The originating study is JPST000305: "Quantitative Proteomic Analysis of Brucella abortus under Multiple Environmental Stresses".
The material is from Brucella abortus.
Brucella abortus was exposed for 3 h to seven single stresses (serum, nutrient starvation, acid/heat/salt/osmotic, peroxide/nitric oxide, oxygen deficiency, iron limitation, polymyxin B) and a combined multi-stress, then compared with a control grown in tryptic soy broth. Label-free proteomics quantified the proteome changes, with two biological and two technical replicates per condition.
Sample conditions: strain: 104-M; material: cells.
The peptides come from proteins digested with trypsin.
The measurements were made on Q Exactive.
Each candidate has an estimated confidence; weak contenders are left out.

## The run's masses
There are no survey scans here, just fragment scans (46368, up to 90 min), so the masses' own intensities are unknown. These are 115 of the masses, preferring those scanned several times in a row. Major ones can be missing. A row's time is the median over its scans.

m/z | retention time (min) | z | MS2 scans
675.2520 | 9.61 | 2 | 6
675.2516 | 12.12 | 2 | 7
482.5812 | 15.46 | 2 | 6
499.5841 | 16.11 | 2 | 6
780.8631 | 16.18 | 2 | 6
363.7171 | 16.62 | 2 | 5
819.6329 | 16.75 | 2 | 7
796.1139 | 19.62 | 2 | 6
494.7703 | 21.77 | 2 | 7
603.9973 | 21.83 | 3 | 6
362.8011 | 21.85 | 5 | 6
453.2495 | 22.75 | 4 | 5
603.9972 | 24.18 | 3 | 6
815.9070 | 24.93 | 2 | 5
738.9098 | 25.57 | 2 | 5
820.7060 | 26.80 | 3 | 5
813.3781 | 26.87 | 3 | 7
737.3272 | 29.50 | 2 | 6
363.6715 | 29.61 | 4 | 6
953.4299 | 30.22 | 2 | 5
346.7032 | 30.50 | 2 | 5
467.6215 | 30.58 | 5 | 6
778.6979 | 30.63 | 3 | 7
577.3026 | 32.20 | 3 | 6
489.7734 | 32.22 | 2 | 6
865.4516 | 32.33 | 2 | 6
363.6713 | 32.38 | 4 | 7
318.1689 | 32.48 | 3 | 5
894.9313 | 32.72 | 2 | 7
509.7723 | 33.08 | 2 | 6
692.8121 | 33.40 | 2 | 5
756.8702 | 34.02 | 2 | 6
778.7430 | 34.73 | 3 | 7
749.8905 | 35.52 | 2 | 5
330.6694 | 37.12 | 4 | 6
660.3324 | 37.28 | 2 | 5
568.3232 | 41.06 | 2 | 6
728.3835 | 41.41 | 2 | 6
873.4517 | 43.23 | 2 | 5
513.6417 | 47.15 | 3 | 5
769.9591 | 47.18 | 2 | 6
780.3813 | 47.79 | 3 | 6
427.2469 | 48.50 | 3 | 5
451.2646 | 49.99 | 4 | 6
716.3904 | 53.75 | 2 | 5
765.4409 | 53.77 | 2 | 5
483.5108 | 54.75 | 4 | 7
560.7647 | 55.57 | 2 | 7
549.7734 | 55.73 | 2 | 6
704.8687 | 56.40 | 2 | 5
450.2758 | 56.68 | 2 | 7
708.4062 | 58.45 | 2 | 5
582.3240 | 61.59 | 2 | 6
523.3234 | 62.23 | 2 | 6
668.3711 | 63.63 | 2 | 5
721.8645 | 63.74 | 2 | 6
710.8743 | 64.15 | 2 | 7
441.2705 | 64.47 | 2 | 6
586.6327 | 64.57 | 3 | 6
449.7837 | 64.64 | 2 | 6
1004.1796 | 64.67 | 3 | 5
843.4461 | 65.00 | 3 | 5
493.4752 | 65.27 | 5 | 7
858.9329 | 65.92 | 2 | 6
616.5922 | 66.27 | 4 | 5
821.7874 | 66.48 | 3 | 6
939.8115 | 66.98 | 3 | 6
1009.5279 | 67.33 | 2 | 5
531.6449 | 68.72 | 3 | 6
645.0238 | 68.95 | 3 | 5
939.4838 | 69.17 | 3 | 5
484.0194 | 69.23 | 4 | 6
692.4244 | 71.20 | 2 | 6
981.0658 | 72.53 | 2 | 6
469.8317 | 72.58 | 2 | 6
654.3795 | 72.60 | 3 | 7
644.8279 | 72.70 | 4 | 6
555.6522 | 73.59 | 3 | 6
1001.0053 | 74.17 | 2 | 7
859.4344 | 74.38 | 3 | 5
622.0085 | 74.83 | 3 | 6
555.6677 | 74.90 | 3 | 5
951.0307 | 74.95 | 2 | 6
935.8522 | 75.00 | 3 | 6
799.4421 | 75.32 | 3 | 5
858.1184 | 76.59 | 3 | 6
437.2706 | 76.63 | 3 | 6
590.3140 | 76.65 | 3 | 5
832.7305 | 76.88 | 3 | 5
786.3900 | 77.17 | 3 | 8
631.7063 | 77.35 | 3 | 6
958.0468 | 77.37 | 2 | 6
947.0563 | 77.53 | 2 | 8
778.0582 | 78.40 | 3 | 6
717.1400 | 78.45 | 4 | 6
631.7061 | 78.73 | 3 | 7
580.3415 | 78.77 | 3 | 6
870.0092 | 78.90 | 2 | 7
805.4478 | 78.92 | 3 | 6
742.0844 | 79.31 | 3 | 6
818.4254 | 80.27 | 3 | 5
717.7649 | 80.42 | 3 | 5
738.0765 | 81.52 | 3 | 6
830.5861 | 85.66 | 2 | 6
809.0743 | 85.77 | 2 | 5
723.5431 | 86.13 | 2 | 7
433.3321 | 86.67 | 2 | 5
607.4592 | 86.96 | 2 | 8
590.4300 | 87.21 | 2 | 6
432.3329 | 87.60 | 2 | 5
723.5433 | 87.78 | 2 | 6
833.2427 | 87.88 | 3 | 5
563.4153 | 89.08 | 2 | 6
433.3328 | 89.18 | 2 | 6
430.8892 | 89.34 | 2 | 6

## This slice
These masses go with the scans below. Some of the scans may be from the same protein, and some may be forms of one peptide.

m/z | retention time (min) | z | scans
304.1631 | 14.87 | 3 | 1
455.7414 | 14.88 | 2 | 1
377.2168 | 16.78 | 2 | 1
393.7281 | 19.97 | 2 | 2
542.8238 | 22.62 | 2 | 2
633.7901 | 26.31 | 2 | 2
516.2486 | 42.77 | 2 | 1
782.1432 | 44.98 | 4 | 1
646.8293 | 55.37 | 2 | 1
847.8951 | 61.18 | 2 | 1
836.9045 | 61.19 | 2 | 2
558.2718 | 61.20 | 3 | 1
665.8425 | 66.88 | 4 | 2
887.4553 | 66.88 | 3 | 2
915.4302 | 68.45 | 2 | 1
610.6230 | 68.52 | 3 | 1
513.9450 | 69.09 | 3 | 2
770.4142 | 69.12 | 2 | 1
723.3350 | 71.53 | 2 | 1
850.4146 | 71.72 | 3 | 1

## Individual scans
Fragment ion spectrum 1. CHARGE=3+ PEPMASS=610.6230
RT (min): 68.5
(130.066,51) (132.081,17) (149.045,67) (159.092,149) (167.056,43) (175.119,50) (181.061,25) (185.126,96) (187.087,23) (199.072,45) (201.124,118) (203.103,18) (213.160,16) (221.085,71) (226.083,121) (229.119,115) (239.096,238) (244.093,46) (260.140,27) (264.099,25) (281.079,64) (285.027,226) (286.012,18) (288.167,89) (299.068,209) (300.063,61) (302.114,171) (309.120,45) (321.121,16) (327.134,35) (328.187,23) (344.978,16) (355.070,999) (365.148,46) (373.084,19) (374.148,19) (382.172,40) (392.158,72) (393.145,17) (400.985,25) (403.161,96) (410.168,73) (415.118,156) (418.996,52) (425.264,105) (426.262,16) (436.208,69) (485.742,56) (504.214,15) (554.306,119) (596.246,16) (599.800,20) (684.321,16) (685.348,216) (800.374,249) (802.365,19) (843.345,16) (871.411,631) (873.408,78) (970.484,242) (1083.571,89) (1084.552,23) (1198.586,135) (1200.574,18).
Leading candidate: ENTTWDLVADMEHIR 99%
Assigned peaks:
159.092 → W immonium
175.119 → y(1)
226.083 → b(2)-H2O
244.093 → b(2)
327.134 → b(3)-H2O
328.187 → int. DLV
403.161 → int. TWD
425.264 → y(3)
436.208 → y(7)++
485.742 → y(8)++
554.306 → y(4)
599.800 → y(10)++
684.321 → y(11)-NH3++
685.348 → y(5)
800.374 → y(6)
843.345 → b(7)-NH3
871.411 → y(7)
970.484 → y(8)
1083.571 → y(9)
1198.586 → y(10)

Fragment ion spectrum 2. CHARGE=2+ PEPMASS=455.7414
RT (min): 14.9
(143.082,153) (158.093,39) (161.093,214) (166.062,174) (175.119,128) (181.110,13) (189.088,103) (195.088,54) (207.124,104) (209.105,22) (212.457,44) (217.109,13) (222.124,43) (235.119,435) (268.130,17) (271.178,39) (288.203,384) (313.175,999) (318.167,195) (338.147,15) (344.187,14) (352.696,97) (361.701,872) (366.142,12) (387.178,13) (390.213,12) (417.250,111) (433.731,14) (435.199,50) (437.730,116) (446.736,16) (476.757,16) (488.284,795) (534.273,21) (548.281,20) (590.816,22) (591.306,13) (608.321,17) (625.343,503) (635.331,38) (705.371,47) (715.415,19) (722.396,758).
Leading candidate: STPHAELR 99%
Assigned peaks:
158.093 → y(1)-NH3
161.093 → a(2)
175.119 → y(1)
181.110 → int. HA-CO
189.088 → b(2)
207.124 → int. PH-CO
209.105 → int. HA
235.119 → int. PH
268.130 → b(3)-H2O
271.178 → y(2)-NH3
288.203 → y(2)
313.175 → y(5)++
338.147 → int. HAE
352.696 → y(6)-H2O++
361.701 → y(6)++
417.250 → y(3)
435.199 → int. PHAE
446.736 → prec-H2O++
488.284 → y(4)
548.281 → int. PHAEL
608.321 → y(5)-NH3
625.343 → y(5)
705.371 → y(6)-NH3
722.396 → y(6)

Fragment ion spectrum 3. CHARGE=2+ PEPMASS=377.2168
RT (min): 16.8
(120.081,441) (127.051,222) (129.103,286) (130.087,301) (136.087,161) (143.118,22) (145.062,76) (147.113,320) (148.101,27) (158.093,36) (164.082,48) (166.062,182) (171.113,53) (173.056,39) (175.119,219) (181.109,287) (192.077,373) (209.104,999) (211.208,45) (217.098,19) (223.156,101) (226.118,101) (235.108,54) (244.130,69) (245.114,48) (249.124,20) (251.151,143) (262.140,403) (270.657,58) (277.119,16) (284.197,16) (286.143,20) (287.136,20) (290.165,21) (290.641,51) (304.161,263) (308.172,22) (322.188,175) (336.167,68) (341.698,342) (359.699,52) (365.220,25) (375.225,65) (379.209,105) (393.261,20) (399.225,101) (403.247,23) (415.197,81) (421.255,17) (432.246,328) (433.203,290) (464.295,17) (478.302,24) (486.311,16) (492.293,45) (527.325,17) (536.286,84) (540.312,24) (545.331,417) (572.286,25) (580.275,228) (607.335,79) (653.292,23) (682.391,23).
Leading candidate: AHLGIDK 99%
Assigned peaks:
129.103 → y(1)-H2O
130.087 → y(1)-NH3
143.118 → int. LG-CO
147.113 → y(1)
171.113 → int. LG
181.109 → a(2)
209.104 → b(2)
223.156 → int. HL-CO
244.130 → y(2)-H2O
245.114 → y(2)-NH3
251.151 → int. HL
262.140 → y(2)
284.197 → int. LGI
304.161 → b(6)++
308.172 → int. HLG
322.188 → b(3)
341.698 → y(6)++
375.225 → y(3)
379.209 → b(4)
399.225 → int. LGID
421.255 → int. HLGI
432.246 → y(4)
492.293 → b(5)
527.325 → y(5)-H2O
545.331 → y(5)
682.391 → y(6)

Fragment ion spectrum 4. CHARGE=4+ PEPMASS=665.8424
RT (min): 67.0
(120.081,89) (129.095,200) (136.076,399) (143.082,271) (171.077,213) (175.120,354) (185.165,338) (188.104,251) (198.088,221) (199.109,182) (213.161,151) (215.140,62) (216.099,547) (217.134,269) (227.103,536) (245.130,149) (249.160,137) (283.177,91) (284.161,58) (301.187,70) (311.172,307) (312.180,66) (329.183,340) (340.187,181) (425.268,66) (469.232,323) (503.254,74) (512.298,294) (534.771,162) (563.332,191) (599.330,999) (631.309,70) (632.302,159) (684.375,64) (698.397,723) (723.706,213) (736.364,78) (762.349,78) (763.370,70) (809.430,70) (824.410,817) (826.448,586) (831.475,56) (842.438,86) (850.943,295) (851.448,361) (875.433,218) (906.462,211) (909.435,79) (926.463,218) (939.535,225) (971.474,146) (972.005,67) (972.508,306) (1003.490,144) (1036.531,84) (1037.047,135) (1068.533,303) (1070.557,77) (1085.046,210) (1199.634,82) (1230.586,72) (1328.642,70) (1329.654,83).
Leading candidate: NTLYPEIEPFKEEMLQVSSLHR 99%
Assigned peaks:
120.081 → F immonium
136.076 → Y immonium
175.120 → y(1)
188.104 → a(2)
198.088 → b(2)-H2O
199.109 → int. PE-CO
215.140 → int. TL
216.099 → b(2)
217.134 → int. PF-CO
227.103 → int. PE
245.130 → int. PF
301.187 → a(3)
311.172 → b(3)-H2O
312.180 → y(2)
329.183 → b(3)
340.187 → int. PEI
425.268 → y(3)
469.232 → int. PEIE
503.254 → int. LYPE
512.298 → y(4)
599.330 → y(5)
631.309 → int. PFKEE
698.397 → y(6)
723.706 → y(18)+++
762.349 → int. PFKEEM
809.430 → y(7)-NH3
826.448 → y(7)
842.438 → y(14)-NH3++
850.943 → y(14)++
851.448 → y(14)++ isotope
906.462 → y(15)-H2O++
909.435 → b(15)-NH3++
939.535 → y(8)
972.005 → y(16)++
1036.531 → y(17)++
1070.557 → y(9)
1085.046 → y(18)++
1199.634 → y(10)
1328.642 → y(11)
1329.654 → y(11) isotope

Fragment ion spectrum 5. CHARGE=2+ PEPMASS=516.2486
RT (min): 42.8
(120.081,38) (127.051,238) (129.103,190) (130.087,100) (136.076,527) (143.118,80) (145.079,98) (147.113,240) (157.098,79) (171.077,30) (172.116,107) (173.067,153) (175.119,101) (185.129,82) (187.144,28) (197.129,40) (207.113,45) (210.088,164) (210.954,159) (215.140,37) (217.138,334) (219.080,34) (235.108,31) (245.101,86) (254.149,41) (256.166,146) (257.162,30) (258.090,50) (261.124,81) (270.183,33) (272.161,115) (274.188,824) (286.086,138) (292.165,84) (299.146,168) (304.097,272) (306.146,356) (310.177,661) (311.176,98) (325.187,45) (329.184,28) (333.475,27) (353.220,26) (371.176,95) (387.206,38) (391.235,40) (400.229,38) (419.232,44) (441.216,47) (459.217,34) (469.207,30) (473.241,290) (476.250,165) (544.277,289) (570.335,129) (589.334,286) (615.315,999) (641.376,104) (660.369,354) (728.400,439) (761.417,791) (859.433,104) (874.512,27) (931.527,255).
Leading candidate: GDMIAAYYK 99%
Assigned peaks:
129.103 → y(1)-H2O
130.087 → y(1)-NH3
136.076 → Y immonium
147.113 → y(1)
256.166 → int. IAA
286.086 → b(3)-H2O
292.165 → y(2)-H2O
304.097 → b(3)
306.146 → int. AAY
310.177 → y(2)
387.206 → int. MIAA
419.232 → int. IAAY
469.207 → int. AAYY
473.241 → y(3)
544.277 → y(4)
615.315 → y(5)
728.400 → y(6)
859.433 → y(7)
Looks chimeric with: VGITAISDVR [z=2] - b(2) 157.098, y(1) 175.119, b(3) 270.183, y(2) 274.188, y(4) 476.250, y(5) 589.334, y(6) 660.369, y(7) 761.417, y(9) 931.527

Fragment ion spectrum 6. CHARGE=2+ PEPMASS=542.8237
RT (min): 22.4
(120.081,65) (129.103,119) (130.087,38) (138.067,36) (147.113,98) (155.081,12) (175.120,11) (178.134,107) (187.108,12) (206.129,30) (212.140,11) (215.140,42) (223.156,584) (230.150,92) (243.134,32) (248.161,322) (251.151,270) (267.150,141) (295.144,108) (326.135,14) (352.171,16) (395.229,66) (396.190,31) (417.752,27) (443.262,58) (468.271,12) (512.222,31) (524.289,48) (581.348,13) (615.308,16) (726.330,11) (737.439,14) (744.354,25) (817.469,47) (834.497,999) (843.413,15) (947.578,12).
Leading candidate: HIPGVIVHGR 99%
Assigned peaks:
155.081 → int. PG
175.120 → y(1)
223.156 → a(2)
251.151 → b(2)
352.171 → y(3)-NH3
417.752 → y(8)++
468.271 → y(4)
581.348 → y(5)
737.439 → y(7)
817.469 → y(8)-NH3
834.497 → y(8)
947.578 → y(9)

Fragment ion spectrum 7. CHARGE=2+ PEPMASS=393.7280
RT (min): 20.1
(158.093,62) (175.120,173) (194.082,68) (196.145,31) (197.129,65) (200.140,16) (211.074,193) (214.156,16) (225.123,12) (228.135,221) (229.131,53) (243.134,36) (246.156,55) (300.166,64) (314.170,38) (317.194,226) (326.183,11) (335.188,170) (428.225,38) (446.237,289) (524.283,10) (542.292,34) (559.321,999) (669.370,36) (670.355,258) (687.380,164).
Leading candidate: VQLEAAR 99%
Assigned peaks:
158.093 → y(1)-NH3
175.120 → y(1)
200.140 → a(2)
225.123 → int. LE-H2O
228.135 → b(2)
229.131 → y(2)-NH3
243.134 → int. LE
246.156 → y(2)
300.166 → y(3)-NH3
314.170 → int. LEA
317.194 → y(3)
335.188 → y(6)-H2O++
428.225 → y(4)-H2O
446.237 → y(4)
542.292 → y(5)-NH3
559.321 → y(5)
669.370 → y(6)-H2O
670.355 → y(6)-NH3
687.380 → y(6)

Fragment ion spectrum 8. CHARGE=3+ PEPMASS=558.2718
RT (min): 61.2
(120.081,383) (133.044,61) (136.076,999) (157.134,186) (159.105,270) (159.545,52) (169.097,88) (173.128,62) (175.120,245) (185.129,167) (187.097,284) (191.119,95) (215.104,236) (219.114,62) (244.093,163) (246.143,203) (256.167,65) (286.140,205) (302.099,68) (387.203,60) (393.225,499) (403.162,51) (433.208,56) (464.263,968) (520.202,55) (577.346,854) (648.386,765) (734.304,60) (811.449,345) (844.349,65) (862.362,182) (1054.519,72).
Leading candidate: VDAFGEDQYAIAFAR 99%
Assigned peaks:
120.081 → F immonium
136.076 → Y immonium
157.134 → int. AI-CO
175.120 → y(1)
185.129 → int. AI
191.119 → int. AF-CO
215.104 → b(2)
219.114 → int. AF
244.093 → int. DQ
256.167 → int. AIA
286.140 → b(3)
302.099 → int. GED
393.225 → y(3)
433.208 → b(4)
464.263 → y(4)
577.346 → y(5)
648.386 → y(6)
734.304 → b(7)
811.449 → y(7)
844.349 → b(8)-H2O
862.362 → b(8)

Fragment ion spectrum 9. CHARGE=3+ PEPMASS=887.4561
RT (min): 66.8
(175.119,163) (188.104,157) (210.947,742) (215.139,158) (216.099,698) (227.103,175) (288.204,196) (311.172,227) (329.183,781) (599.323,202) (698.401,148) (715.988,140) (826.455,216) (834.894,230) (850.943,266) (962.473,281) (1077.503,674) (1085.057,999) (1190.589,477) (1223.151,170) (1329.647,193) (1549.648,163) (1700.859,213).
Same neutral mass as scan 4, at another charge and at about the same time. Recurring here: scan 4's b(2), b(3), y(1), y(5), y(6), y(7), y(14)++ and y(18)++.
Leading candidate: NTLYPEIEPFKEEMLQVSSLHR 90%
Assigned peaks:
175.119 → y(1)
188.104 → a(2)
215.139 → int. TL
216.099 → b(2)
227.103 → int. PE
311.172 → b(3)-H2O
329.183 → b(3)
599.323 → y(5)
698.401 → y(6)
826.455 → y(7)
850.943 → y(14)++
1085.057 → y(18)++
1223.151 → y(20)++
1700.859 → y(14)

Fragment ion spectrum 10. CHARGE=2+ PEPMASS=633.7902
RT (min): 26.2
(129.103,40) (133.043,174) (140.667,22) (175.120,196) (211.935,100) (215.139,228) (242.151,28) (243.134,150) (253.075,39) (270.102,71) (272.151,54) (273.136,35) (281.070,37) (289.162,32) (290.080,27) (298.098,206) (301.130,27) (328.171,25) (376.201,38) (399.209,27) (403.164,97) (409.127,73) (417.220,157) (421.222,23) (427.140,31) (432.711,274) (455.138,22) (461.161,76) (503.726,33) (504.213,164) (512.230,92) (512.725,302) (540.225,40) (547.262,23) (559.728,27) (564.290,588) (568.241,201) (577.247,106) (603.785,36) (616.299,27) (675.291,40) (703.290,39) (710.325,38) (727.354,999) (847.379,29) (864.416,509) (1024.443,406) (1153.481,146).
Leading candidate: IEC(+57.02)HYFQNR 99%
Assigned peaks:
133.043 → C(cam) immonium
175.120 → y(1)
215.139 → a(2)
243.134 → b(2)
270.102 → int. C(+57.02)H-CO
273.136 → int. HY-CO
289.162 → y(2)
290.080 → int. EC(+57.02)
298.098 → int. C(+57.02)H
301.130 → int. HY
399.209 → y(3)-H2O
403.164 → b(3)
409.127 → int. EC(+57.02)H-H2O
417.220 → y(3)
427.140 → int. EC(+57.02)H
432.711 → y(6)++
461.161 → int. C(+57.02)HY
504.213 → y(7)-NH3++
512.230 → a(4)
512.725 → y(7)++
540.225 → b(4)
547.262 → y(4)-NH3
564.290 → y(4)
568.241 → y(8)-H2O++
577.247 → y(8)++
675.291 → a(5)
703.290 → b(5)
710.325 → y(5)-NH3
727.354 → y(5)
847.379 → y(6)-NH3
864.416 → y(6)
1024.443 → y(7)
1153.481 → y(8)

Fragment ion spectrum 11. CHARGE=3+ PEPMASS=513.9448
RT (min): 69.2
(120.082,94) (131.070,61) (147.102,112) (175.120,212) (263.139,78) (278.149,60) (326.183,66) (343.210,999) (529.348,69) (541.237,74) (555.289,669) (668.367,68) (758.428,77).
Leading candidate: WEGSVISLLPDPAR 90%
Assigned peaks:
175.120 → y(1)
278.149 → y(5)++
326.183 → y(3)-NH3
343.210 → y(3)
555.289 → y(5)

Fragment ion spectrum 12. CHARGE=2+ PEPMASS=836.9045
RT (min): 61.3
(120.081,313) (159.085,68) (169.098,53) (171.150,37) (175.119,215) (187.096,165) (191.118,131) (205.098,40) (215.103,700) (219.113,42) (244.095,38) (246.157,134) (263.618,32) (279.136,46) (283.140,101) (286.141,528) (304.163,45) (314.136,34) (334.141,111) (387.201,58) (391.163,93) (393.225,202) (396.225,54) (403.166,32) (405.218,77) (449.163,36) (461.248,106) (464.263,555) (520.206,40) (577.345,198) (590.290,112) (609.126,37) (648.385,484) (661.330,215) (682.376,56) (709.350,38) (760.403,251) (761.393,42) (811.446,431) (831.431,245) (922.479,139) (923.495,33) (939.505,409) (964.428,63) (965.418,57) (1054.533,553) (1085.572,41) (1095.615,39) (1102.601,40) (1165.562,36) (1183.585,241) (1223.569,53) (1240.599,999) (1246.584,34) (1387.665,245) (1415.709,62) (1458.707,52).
Same neutral mass as scan 8, in a different charge state and at about the same time. The peaks in common include that scan's b(2), b(3), y(1), y(3), y(4), y(5), y(6) and y(7).
Leading candidate: VDAFGEDQYAIAFAR 99%
Assigned peaks:
120.081 → F immonium
175.119 → y(1)
191.118 → int. AF-CO
205.098 → int. FG
215.103 → b(2)
219.113 → int. AF
244.095 → int. DQ
246.157 → y(2)
286.141 → b(3)
334.141 → int. DAF
391.163 → int. DAFG
393.225 → y(3)
464.263 → y(4)
577.345 → y(5)
648.385 → y(6)
811.446 → y(7)
922.479 → y(8)-NH3
939.505 → y(8)
1054.533 → y(9)
1165.562 → y(10)-H2O
1183.585 → y(10)
1223.569 → y(11)-NH3
1240.599 → y(11)
1387.665 → y(12)
1458.707 → y(13)

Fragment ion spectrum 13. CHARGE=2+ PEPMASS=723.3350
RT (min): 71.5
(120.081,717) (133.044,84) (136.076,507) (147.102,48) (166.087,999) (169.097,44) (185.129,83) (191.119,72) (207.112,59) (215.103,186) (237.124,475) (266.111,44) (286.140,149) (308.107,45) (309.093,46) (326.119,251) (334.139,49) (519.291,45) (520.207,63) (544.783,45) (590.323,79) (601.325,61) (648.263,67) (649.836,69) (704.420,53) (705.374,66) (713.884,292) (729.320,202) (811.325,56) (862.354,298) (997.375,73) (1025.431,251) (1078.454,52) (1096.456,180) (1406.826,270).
Relative to scan 8, this peptide measures about 227.14 Da lighter. Recurring here: scan 8's b(2), b(3) and b(8). Shifted by that mass: scan 8's y(3) to 166.087 (y(1) here), y(4) to 237.124 (y(2) here).
Leading candidate: VDAFGEDQYAIAF 99%
Assigned peaks:
120.081 → F immonium
136.076 → Y immonium
166.087 → y(1)
185.129 → int. AI
215.103 → b(2)
237.124 → y(2)
286.140 → b(3)
334.139 → int. DAF
862.354 → b(8)
1025.431 → b(9)
1078.454 → b(10)-H2O
1096.456 → b(10)

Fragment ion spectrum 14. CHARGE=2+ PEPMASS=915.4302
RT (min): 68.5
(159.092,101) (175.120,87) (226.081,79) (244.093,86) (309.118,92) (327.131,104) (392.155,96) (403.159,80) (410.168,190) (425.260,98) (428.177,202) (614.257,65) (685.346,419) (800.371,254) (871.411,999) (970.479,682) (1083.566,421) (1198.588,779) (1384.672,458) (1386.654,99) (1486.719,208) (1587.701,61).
Same neutral mass as scan 1, at another charge and at about the same time. Shared peaks include scan 1's y(1), y(3), y(5), y(6), y(7), y(8), y(9) and y(10).
Leading candidate: ENTTWDLVADMEHIR 99%
Assigned peaks:
159.092 → W immonium
175.120 → y(1)
226.081 → b(2)-H2O
244.093 → b(2)
327.131 → b(3)-H2O
403.159 → int. TWD
425.260 → y(3)
428.177 → b(4)-H2O
614.257 → b(5)-H2O
685.346 → y(5)
800.371 → y(6)
871.411 → y(7)
970.479 → y(8)
1083.566 → y(9)
1198.588 → y(10)
1384.672 → y(11)

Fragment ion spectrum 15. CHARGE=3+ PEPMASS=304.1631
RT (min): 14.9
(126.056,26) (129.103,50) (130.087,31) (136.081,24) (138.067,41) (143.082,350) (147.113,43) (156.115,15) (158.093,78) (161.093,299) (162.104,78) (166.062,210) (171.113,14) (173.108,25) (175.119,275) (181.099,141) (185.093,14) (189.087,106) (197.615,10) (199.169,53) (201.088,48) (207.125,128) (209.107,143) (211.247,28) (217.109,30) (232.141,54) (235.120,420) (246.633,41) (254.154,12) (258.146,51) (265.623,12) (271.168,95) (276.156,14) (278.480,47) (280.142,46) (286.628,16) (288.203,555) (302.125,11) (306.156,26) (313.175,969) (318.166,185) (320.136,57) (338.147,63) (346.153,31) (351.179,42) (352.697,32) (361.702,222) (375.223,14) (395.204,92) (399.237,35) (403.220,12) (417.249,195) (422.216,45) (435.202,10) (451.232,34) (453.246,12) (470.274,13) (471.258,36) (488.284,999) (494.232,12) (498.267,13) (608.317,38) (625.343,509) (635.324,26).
The same neutral mass as scan 2, in a different charge state and at about the same time. Shared peaks include that scan's b(2), y(1), y(2), y(3), y(4), y(5), y(5)++ and y(6)++.
Leading candidate: STPHAELR 99%
Assigned peaks:
158.093 → y(1)-NH3
161.093 → a(2)
175.119 → y(1)
189.087 → b(2)
201.088 → int. AE
207.125 → int. PH-CO
235.120 → int. PH
258.146 → a(3)
288.203 → y(2)
306.156 → int. PHA
313.175 → y(5)++
320.136 → int. HAE-H2O
338.147 → int. HAE
352.697 → y(6)-H2O++
361.702 → y(6)++
399.237 → y(3)-H2O
403.220 → y(7)-H2O++
417.249 → y(3)
435.202 → int. PHAE
451.232 → int. HAEL
470.274 → y(4)-H2O
471.258 → y(4)-NH3
488.284 → y(4)
494.232 → b(5)
608.317 → y(5)-NH3
625.343 → y(5)
Looks chimeric with: AAHAALVEK [z=3] - b(2) 143.082, y(1) 147.113, y(2) 276.156, b(3) 280.142, b(4) 351.179, y(3) 375.223, b(5) 422.216

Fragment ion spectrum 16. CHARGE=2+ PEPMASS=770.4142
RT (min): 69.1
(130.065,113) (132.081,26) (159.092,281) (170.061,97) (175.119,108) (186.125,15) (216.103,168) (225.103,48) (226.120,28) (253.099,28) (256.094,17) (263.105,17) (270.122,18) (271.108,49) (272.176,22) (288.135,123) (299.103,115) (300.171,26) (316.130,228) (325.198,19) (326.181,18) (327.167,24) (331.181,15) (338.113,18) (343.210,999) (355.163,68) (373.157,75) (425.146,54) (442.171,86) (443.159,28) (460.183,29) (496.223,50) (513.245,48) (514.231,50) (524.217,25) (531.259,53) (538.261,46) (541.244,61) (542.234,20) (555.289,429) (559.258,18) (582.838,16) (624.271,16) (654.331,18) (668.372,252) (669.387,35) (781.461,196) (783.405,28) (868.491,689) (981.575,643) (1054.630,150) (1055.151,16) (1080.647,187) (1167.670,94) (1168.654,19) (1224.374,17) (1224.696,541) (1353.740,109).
Same neutral mass as scan 11, at another charge and at about the same time. The peaks in common include that scan's y(1), y(3) and y(5).
Leading candidate: WEGSVISLLPDPAR 99%
Assigned peaks:
159.092 → W immonium
175.119 → y(1)
288.135 → a(2)
316.130 → b(2)
325.198 → y(3)-H2O
326.181 → y(3)-NH3
343.210 → y(3)
442.171 → b(4)-H2O
460.183 → b(4)
531.259 → a(5)
538.261 → y(5)-NH3
541.244 → b(5)-H2O
555.289 → y(5)
559.258 → b(5)
654.331 → b(6)-H2O
668.372 → y(6)
781.461 → y(7)
868.491 → y(8)
981.575 → y(9)
1080.647 → y(10)
1167.670 → y(11)
1224.696 → y(12)
1353.740 → y(13)

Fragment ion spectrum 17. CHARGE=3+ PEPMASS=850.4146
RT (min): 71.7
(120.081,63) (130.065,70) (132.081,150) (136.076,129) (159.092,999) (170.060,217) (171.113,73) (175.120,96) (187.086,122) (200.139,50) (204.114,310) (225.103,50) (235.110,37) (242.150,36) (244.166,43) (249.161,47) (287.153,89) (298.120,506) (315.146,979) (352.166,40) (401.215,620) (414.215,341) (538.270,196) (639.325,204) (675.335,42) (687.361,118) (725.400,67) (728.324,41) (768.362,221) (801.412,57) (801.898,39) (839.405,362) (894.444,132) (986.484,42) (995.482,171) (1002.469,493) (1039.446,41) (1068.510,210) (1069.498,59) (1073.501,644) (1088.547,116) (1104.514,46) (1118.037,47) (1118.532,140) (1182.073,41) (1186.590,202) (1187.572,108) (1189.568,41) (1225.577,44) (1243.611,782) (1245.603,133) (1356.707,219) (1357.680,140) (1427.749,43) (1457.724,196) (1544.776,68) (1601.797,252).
Leading candidate: WQVFGGSWGSTLGLAYAETHPER 99%
Assigned peaks:
120.081 → F immonium
136.076 → Y immonium
159.092 → W immonium
171.113 → int. LG
175.120 → y(1)
235.110 → int. AY
242.150 → int. GLA
287.153 → a(2)
298.120 → b(2)-NH3
315.146 → b(2)
401.215 → y(3)
414.215 → b(3)
538.270 → y(4)
639.325 → y(5)
675.335 → b(6)
768.362 → y(6)
801.412 → y(15)++
839.405 → y(7)
894.444 → y(16)++
1002.469 → y(8)
1068.510 → y(20)++
1073.501 → y(9)
1118.037 → y(21)++
1182.073 → y(22)++
1186.590 → y(10)
1243.611 → y(11)
1356.707 → y(12)
1457.724 → y(13)
1544.776 → y(14)
1601.797 → y(15)

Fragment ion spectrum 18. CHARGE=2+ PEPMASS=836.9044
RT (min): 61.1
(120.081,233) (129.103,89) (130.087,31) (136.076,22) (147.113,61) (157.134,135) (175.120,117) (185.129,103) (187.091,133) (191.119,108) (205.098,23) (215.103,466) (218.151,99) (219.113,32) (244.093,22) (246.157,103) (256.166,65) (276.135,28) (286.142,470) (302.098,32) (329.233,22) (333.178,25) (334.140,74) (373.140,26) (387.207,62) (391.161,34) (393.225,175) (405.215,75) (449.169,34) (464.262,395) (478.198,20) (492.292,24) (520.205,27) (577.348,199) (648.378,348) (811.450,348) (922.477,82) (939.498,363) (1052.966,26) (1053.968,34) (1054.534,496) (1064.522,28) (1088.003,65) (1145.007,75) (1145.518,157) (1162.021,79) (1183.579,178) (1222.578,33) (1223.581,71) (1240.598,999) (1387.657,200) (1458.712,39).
The same precursor as scan 12 and at about the same time. Shared peaks include that scan's y(6), y(7), y(8), y(9), y(10), y(11), y(12) and y(13).
Leading candidate: VDAFGEDQYAIAFAR 99%
Assigned peaks:
120.081 → F immonium
136.076 → Y immonium
157.134 → int. AI-CO
175.120 → y(1)
185.129 → int. AI
191.119 → int. AF-CO
205.098 → int. FG
215.103 → b(2)
219.113 → int. AF
244.093 → int. DQ
246.157 → y(2)
256.166 → int. AIA
276.135 → int. AFG
286.142 → b(3)
302.098 → int. GED
334.140 → int. DAF
391.161 → int. DAFG
393.225 → y(3)
449.169 → int. FGED
464.262 → y(4)
577.348 → y(5)
648.378 → y(6)
811.450 → y(7)
922.477 → y(8)-NH3
939.498 → y(8)
1054.534 → y(9)
1183.579 → y(10)
1222.578 → y(11)-H2O
1223.581 → y(11)-NH3
1240.598 → y(11)
1387.657 → y(12)
1458.712 → y(13)

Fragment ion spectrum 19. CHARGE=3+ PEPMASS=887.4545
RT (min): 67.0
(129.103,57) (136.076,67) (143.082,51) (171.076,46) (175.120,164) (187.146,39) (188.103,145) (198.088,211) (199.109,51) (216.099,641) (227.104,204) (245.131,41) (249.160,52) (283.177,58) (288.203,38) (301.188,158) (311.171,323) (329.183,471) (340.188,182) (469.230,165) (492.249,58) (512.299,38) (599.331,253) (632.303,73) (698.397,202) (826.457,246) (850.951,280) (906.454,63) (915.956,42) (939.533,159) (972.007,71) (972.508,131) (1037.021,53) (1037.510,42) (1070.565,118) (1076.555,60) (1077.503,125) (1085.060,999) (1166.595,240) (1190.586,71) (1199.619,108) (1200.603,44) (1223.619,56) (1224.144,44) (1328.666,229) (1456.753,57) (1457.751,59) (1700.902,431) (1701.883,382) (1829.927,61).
Same neutral mass as scan 4, at another charge and at about the same time. Shared peaks include scan 4's y(7), y(8), y(9), y(10), y(11), y(14)++, y(16)++ and y(18)++.
Leading candidate: NTLYPEIEPFKEEMLQVSSLHR 99%
Assigned peaks:
136.076 → Y immonium
175.120 → y(1)
188.103 → a(2)
198.088 → b(2)-H2O
199.109 → int. PE-CO
216.099 → b(2)
227.104 → int. PE
245.131 → int. PF
301.188 → a(3)
311.171 → b(3)-H2O
329.183 → b(3)
340.188 → int. PEI
469.230 → int. PEIE
492.249 → b(4)
512.299 → y(4)
599.331 → y(5)
698.397 → y(6)
826.457 → y(7)
850.951 → y(14)++
906.454 → y(15)-H2O++
939.533 → y(8)
972.007 → y(16)++
972.508 → y(16)++ isotope
1070.565 → y(9)
1076.555 → y(18)-NH3++
1085.060 → y(18)++
1166.595 → y(19)++
1199.619 → y(10)
1328.666 → y(11)
1456.753 → y(12)
1457.751 → y(12) isotope
1700.902 → y(14)
1829.927 → y(15)

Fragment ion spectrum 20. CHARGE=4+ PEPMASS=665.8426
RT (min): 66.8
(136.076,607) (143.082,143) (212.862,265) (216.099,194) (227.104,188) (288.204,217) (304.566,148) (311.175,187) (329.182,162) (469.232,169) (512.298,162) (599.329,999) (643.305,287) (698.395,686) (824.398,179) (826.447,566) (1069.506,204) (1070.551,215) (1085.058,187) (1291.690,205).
Same neutral mass as scan 19, in a different charge state and at about the same time. Recurring here: that scan's b(2), b(3), y(4), y(5), y(6), y(7) and y(18)++.
Leading candidate: NTLYPEIEPFKEEMLQVSSLHR 90%
Assigned peaks:
136.076 → Y immonium
216.099 → b(2)
227.104 → int. PE
311.175 → b(3)-H2O
329.182 → b(3)
469.232 → int. PEIE
512.298 → y(4)
599.329 → y(5)
698.395 → y(6)
826.447 → y(7)
1085.058 → y(18)++

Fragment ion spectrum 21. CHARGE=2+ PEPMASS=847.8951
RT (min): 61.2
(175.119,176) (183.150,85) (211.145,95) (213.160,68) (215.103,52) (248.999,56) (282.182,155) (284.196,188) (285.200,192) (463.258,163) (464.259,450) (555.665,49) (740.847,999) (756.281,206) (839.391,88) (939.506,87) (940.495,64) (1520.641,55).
Leading candidate: VDAFGEDQYAIAFAR with a sodium ion in place of a proton (+21.982 Da); the site is not settled 40%
Assigned peaks:
175.119 → y(1)
215.103 → b(2)
464.259 → y(4)
740.847 → y(13)++
756.281 → b(7)
939.506 → y(8)

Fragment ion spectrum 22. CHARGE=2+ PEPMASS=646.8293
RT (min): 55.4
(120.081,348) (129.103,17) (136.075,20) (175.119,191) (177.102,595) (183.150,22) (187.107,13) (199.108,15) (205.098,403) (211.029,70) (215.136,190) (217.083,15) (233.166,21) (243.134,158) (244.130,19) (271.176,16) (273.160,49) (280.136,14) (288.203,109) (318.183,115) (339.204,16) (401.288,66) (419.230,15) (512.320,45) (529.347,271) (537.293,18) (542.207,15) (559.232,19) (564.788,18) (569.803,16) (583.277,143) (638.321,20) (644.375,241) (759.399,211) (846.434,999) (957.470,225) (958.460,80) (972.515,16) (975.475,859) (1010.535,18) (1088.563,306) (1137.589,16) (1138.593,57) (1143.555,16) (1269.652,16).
Leading candidate: GFLESDDQLLR 99%
Assigned peaks:
120.081 → F immonium
175.119 → y(1)
177.102 → a(2)
205.098 → b(2)
217.083 → int. ES
243.134 → int. LE
271.176 → y(2)-NH3
288.203 → y(2)
318.183 → b(3)
401.288 → y(3)
512.320 → y(4)-NH3
529.347 → y(4)
638.321 → prec-NH3++
644.375 → y(5)
759.399 → y(6)
846.434 → y(7)
957.470 → y(8)-H2O
975.475 → y(8)
1088.563 → y(9)

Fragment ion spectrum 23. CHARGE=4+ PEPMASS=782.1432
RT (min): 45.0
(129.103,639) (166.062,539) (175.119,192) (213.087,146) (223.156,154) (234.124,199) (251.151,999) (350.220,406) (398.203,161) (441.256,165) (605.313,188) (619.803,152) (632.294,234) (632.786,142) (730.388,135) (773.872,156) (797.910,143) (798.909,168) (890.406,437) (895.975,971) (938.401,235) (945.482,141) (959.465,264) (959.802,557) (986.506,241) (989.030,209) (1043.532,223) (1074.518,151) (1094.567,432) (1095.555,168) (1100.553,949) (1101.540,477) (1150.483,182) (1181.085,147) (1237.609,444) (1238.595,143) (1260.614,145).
Leading candidate: IHVEQC(+57.02)GNPDGKPVIMIHGGPGGGITPTMR 90%
Assigned peaks:
175.119 → y(1)
213.087 → int. PD
223.156 → a(2)
251.151 → b(2)
350.220 → b(3)
398.203 → int. PDGK
441.256 → int. PVIM
605.313 → y(5)
797.910 → y(16)++
895.975 → y(18)++
986.506 → y(10)
1043.532 → y(11)
1094.567 → y(22)++
1100.553 → y(12)
1150.483 → b(10)
1237.609 → y(13)

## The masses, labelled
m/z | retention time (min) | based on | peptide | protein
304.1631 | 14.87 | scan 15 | STPHAELR | pip
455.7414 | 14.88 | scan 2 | STPHAELR | pip
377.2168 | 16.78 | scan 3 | AHLGIDK | pip
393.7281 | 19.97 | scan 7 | VQLEAAR | pip
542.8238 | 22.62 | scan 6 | HIPGVIVHGR | pip
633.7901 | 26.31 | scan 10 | IEC(+57.02)HYFQNR | pip
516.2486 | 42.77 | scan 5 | GDMIAAYYK | pip
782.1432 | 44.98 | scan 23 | IHVEQC(+57.02)GNPDGKPVIMIHGGPGGGITPTMR | pip
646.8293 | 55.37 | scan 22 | GFLESDDQLLR | pip
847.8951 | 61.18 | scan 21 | VDAFGEDQYAIAFAR + a sodium ion in place of a proton (+21.982 Da) (site open) (only a guess) | pip, if the peptide is right
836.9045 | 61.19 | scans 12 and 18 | VDAFGEDQYAIAFAR | pip
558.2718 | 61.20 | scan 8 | VDAFGEDQYAIAFAR | pip
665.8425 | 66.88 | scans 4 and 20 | NTLYPEIEPFKEEMLQVSSLHR | pip
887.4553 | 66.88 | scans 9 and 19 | NTLYPEIEPFKEEMLQVSSLHR | pip
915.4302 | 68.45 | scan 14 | ENTTWDLVADMEHIR | pip
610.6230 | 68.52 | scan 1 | ENTTWDLVADMEHIR | pip
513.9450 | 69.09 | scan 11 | WEGSVISLLPDPAR | pip
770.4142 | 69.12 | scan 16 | WEGSVISLLPDPAR | pip
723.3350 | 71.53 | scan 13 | VDAFGEDQYAIAF | pip
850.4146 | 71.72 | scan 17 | WQVFGGSWGSTLGLAYAETHPER | pip

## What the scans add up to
- Scans 1, 2, 3, 4, 5, 6, 7, 8, 9, 10, 11, 12, 13, 14, 15, 16, 17, 18, 19, 20, 22 and 23: 14 peptides of Proline iminopeptidase (pip, Q57F44). These scans cover residues 4-55, 76-128, 174-182, 191-197, 202-250 and 257-266 of its 316 residues. Scan 21 may belong here too.